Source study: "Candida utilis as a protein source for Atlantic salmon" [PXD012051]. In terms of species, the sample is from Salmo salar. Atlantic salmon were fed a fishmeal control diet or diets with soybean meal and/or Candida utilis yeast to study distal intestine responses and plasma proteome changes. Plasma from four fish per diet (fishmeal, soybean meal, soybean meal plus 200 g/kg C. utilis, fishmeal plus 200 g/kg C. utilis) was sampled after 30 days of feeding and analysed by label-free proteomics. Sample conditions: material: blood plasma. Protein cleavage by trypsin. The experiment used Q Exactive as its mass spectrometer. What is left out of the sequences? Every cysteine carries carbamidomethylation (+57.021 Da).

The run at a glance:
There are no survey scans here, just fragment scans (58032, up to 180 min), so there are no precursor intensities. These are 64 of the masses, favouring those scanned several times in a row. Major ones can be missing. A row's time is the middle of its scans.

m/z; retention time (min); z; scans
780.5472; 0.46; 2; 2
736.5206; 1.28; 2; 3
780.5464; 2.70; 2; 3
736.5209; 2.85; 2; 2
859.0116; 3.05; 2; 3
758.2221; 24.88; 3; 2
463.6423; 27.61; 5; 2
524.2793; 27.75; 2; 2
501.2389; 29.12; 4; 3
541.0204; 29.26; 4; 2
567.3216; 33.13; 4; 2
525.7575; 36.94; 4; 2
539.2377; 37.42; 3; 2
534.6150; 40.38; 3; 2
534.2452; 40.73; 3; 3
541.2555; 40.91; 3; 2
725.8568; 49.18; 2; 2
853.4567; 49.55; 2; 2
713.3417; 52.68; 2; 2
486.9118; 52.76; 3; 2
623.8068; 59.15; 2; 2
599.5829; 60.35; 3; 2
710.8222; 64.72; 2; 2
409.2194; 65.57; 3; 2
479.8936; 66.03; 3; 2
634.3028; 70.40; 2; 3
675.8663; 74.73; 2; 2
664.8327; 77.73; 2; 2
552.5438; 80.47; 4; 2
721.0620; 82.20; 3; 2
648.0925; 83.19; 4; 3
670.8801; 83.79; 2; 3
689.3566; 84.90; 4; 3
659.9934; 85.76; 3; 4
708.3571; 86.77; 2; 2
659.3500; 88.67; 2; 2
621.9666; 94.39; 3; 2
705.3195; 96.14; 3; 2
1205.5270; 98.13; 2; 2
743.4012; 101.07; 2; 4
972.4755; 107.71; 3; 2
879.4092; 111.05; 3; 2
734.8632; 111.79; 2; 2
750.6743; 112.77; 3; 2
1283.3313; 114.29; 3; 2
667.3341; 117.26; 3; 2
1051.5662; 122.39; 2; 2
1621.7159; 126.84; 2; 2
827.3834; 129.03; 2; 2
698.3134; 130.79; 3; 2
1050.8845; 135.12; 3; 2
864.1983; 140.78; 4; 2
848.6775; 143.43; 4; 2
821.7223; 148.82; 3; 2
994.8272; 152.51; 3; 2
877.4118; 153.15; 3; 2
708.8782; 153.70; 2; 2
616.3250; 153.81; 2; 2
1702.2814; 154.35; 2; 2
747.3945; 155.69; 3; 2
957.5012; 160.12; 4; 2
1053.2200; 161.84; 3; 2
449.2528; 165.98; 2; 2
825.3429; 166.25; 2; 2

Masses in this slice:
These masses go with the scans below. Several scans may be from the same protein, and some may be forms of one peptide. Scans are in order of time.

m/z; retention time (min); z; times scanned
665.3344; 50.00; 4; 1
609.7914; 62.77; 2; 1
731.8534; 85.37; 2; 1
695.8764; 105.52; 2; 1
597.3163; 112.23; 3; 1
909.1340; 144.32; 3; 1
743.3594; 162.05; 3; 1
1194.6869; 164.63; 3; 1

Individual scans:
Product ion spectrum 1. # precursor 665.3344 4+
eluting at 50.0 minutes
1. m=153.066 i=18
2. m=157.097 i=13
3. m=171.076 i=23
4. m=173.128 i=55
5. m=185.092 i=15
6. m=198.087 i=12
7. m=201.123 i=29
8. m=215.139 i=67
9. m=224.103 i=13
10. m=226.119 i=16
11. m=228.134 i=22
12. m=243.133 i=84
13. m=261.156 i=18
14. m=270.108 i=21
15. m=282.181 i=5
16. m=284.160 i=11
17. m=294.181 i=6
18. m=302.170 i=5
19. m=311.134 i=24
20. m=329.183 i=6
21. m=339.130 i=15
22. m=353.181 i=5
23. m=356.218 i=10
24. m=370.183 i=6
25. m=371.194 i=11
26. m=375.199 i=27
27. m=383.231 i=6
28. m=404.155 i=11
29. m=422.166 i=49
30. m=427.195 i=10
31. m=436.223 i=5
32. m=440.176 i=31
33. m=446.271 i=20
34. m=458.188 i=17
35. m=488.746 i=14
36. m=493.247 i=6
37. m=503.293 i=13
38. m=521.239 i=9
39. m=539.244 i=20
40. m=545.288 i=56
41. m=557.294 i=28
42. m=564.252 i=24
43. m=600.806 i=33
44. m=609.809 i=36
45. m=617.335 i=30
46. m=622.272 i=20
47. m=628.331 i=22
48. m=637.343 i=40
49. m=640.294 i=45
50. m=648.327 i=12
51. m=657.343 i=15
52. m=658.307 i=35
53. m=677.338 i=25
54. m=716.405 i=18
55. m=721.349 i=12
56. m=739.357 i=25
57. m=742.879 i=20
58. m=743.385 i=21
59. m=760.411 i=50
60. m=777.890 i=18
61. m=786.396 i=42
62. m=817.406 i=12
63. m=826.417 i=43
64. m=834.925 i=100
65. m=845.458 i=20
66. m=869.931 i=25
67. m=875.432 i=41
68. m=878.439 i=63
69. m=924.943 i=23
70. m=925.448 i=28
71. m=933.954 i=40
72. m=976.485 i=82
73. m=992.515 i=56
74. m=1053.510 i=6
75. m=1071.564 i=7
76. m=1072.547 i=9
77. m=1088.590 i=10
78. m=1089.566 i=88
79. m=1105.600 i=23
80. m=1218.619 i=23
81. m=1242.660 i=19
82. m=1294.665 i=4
What it could be: {"EGTSTVTVQSPSGGQHLFEVNKNNK": "99%"}
Protein: Alpha-2-macroglobulin isoform X2 (LOC106612536, A0ABM3FAW6)
Identified fragments: [(261.156, "y2"), (270.108, "b3-H2O"), (284.160, "TVT-H2O internal"), (302.170, "TVT internal"), (329.183, "TVQ internal"), (375.199, "y3"), (427.195, "PSGGQ internal"), (458.188, "b5-H2O"), (503.293, "y4"), (564.252, "PSGGQH internal"), (617.335, "y5"), (658.307, "b7-H2O"), (716.405, "y6"), (742.879, "y13++"), (743.385, "y13++ isotope"), (777.890, "y14-NH3++"), (786.396, "y14++"), (826.417, "y15-NH3++"), (834.925, "y15++"), (869.931, "y16-NH3++"), (878.439, "y16++"), (933.954, "y17-NH3++"), (992.515, "y8"), (1105.600, "y9"), (1242.660, "y10")]

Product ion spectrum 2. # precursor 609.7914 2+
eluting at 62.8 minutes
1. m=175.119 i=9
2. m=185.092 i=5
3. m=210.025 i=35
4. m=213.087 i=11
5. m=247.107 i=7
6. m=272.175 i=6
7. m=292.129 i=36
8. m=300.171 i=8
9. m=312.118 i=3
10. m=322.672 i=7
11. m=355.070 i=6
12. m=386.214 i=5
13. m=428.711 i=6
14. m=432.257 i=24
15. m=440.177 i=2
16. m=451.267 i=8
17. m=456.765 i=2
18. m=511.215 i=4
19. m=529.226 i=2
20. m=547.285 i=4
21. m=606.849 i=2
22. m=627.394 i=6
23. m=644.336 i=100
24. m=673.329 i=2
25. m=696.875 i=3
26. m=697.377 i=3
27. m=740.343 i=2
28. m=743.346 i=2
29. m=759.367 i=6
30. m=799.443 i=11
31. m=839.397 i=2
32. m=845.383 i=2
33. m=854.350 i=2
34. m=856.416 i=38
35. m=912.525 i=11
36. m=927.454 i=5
What it could be: {"SGFAPDPDSLGR": "99%"}
Protein: Alpha-2-macroglobulin isoform X2 (LOC106612536, A0ABM3FAW6)
Identified fragments: [(175.119, "y1"), (185.092, "PD-CO internal"), (213.087, "PD internal"), (292.129, "b3"), (322.672, "y6++"), (428.711, "y8++"), (432.257, "y4"), (547.285, "y5"), (644.336, "y6"), (759.367, "y7"), (839.397, "y8-NH3"), (856.416, "y8"), (927.454, "y9")]

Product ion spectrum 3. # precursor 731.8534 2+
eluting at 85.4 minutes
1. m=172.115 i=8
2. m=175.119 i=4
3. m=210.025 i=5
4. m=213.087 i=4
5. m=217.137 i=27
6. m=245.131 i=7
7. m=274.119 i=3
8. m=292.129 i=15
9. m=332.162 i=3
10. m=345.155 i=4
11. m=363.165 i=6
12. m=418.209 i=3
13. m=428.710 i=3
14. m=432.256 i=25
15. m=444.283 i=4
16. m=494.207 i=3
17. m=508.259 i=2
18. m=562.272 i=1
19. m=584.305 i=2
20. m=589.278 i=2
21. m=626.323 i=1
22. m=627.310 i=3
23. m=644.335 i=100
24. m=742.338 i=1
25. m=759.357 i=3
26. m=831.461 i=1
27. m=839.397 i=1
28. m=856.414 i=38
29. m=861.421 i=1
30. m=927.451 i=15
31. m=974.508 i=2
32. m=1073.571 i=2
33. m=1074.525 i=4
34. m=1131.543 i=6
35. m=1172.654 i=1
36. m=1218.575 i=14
Relative to scan 2, the neutral mass is about 244.12 Da heavier. The peaks in common include that scan's y1, y4, y6, y7, y8, y8++ and y9.
What it could be: {"MLSGFAPDPDSLGR": "99%"}
Protein: Alpha-2-macroglobulin isoform X2 (LOC106612536, A0ABM3FAW6)
Identified fragments: [(175.119, "y1"), (213.087, "PD internal"), (217.137, "a2"), (245.131, "b2"), (274.119, "SGF-H2O internal"), (292.129, "SGF internal"), (332.162, "b3"), (363.165, "SGFA internal"), (428.710, "y8++"), (432.256, "y4"), (589.278, "b6-H2O"), (626.323, "y6-H2O"), (627.310, "y6-NH3"), (644.335, "y6"), (742.338, "y7-NH3"), (759.357, "y7"), (839.397, "y8-NH3"), (856.414, "y8"), (927.451, "y9"), (1074.525, "y10"), (1131.543, "y11"), (1218.575, "y12")]

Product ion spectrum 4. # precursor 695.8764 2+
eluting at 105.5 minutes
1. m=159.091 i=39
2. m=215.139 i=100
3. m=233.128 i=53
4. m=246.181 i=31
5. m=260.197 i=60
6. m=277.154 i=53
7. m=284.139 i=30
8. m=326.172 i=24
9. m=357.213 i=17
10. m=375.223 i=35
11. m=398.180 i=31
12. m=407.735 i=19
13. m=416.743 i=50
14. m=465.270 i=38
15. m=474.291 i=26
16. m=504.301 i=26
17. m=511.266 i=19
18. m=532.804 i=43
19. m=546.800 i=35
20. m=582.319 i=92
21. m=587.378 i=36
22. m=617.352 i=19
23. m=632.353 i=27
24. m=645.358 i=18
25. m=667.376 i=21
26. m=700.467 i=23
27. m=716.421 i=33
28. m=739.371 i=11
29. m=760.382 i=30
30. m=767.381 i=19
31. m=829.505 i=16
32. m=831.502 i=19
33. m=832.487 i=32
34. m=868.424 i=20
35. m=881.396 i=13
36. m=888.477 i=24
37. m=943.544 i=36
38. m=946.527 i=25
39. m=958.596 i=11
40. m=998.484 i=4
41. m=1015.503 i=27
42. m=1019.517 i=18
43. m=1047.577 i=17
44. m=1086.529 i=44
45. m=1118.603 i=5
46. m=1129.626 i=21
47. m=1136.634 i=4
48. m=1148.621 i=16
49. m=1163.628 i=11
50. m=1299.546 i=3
What it could be: {"ELTTN[+0.9840]MIIVDLK": "50%", "ELTTN[+0.9840]MILVDLK": "50%"}
Protein: Alpha-2-macroglobulin isoform X2 (LOC106612536, A0ABM3FAW6)
Identified fragments (best match): [(215.139, "a2"), (260.197, "y2"), (326.172, "b3-H2O"), (357.213, "y3-H2O"), (375.223, "y3"), (474.291, "y4"), (587.378, "y5"), (831.502, "y7"), (946.527, "y8"), (1047.577, "y9"), (1148.621, "y10")]

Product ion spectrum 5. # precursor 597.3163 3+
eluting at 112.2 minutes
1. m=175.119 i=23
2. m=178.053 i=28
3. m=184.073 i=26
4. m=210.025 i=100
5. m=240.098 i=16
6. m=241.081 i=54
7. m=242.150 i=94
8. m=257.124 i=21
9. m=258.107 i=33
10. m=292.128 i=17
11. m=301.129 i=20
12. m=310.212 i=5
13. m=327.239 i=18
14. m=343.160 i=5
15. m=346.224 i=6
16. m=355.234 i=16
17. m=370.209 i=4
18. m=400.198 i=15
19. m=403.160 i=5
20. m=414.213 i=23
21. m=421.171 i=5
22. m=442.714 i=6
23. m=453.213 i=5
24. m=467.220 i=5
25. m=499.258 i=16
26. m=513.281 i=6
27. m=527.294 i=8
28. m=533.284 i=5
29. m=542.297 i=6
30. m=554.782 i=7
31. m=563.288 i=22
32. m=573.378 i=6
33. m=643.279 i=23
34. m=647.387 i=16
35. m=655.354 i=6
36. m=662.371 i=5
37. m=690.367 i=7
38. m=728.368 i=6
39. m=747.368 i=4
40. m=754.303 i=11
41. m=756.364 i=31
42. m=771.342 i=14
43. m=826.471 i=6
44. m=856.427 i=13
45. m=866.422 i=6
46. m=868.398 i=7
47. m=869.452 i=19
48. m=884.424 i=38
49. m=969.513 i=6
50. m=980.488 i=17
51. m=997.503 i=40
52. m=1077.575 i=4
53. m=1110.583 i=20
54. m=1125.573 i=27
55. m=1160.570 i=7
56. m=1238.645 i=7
What it could be: unassigned

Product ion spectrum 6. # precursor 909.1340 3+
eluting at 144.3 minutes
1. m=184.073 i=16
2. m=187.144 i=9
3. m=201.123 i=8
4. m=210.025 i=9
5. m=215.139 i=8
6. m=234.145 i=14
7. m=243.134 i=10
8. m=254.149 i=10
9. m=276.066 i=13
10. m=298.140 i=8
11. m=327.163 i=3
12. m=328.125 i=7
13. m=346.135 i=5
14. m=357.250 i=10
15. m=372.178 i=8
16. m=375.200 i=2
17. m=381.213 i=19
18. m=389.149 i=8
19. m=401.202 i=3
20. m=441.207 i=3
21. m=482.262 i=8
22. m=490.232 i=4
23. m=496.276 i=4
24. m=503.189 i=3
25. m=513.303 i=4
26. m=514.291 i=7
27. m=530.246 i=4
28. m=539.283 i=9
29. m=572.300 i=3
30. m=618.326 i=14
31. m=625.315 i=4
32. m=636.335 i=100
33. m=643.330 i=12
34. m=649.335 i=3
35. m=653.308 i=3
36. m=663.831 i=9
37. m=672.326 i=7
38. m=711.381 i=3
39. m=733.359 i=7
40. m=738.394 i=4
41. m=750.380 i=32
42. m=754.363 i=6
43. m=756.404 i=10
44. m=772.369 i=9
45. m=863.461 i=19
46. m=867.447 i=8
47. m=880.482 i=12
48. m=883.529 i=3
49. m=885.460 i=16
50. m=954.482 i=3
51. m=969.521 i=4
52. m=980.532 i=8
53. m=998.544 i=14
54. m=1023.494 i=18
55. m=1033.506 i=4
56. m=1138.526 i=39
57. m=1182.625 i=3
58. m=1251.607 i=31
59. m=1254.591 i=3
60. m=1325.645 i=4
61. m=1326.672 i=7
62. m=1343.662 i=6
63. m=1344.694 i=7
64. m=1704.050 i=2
What it could be: unidentified

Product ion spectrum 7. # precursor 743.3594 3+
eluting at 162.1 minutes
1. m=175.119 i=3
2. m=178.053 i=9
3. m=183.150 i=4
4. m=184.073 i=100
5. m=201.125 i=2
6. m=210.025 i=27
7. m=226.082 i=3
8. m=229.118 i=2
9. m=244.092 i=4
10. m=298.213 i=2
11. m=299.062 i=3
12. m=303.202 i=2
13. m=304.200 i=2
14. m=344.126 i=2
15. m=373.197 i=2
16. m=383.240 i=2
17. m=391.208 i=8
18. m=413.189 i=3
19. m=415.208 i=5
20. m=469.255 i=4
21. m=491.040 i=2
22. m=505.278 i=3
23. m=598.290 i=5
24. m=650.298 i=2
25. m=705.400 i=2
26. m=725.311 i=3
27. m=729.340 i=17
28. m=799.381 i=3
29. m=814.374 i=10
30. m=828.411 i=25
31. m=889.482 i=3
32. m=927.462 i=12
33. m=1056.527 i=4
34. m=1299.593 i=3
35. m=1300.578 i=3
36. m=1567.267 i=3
What it could be: {"TPMDVAQAIENEVVMEFFR selected as M+2": "98%"}
Protein: asparaginase (LPP60, B5X1B1)
Identified fragments: [(175.119, "y1"), (344.126, "PMD internal"), (469.255, "y3"), (598.290, "y4"), (650.298, "y10++"), (729.340, "y5"), (814.374, "b8"), (828.411, "y6"), (927.462, "b9"), (1056.527, "y8"), (1299.593, "b12")]

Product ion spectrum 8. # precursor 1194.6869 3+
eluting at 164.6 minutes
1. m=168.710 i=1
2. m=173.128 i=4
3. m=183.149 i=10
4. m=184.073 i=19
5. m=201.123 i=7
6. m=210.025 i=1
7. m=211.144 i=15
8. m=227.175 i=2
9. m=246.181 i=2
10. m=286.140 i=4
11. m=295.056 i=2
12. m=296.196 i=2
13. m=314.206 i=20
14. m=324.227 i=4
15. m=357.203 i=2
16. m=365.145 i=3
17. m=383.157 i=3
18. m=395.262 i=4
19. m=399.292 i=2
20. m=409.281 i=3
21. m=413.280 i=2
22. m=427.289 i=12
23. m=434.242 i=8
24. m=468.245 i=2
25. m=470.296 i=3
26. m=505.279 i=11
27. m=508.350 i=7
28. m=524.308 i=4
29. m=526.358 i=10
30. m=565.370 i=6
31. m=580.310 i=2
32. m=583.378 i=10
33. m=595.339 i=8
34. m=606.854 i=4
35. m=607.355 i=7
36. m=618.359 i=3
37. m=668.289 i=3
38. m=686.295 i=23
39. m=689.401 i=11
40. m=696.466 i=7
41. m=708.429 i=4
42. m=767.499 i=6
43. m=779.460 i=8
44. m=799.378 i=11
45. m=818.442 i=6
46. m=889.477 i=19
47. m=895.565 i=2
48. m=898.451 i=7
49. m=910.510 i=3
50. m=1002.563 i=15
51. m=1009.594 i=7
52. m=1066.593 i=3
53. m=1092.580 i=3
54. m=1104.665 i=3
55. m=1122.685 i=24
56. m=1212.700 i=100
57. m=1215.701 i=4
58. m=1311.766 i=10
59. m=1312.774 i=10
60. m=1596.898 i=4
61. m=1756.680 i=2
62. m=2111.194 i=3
What it could be: unknown

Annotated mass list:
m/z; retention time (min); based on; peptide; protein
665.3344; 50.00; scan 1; EGTSTVTVQSPSGGQHLFEVNKNNK; Alpha-2-macroglobulin isoform X2 (A0ABM3FAW6)
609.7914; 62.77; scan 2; SGFAPDPDSLGR; Alpha-2-macroglobulin isoform X2 (A0ABM3FAW6)
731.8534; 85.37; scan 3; MLSGFAPDPDSLGR; Alpha-2-macroglobulin isoform X2 (A0ABM3FAW6)
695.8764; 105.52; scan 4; ELTTN[+0.9840]MIIVDLK (I or L uncertain); Alpha-2-macroglobulin isoform X2 (A0ABM3FAW6)
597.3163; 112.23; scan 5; unlabelled; -
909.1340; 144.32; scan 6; unlabelled; -
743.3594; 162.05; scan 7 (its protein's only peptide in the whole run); TPMDVAQAIENEVVMEFFR selected as M+2; LPP60 (rests on one peptide)
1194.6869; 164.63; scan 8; unlabelled; -

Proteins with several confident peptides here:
- Scans 1, 2, 3 and 4: 4 peptides of Alpha-2-macroglobulin isoform X2 (LOC106612536, A0ABM3FAW6). These scans cover residues 1268-1292 and 1367-1392 of its 1463 residues.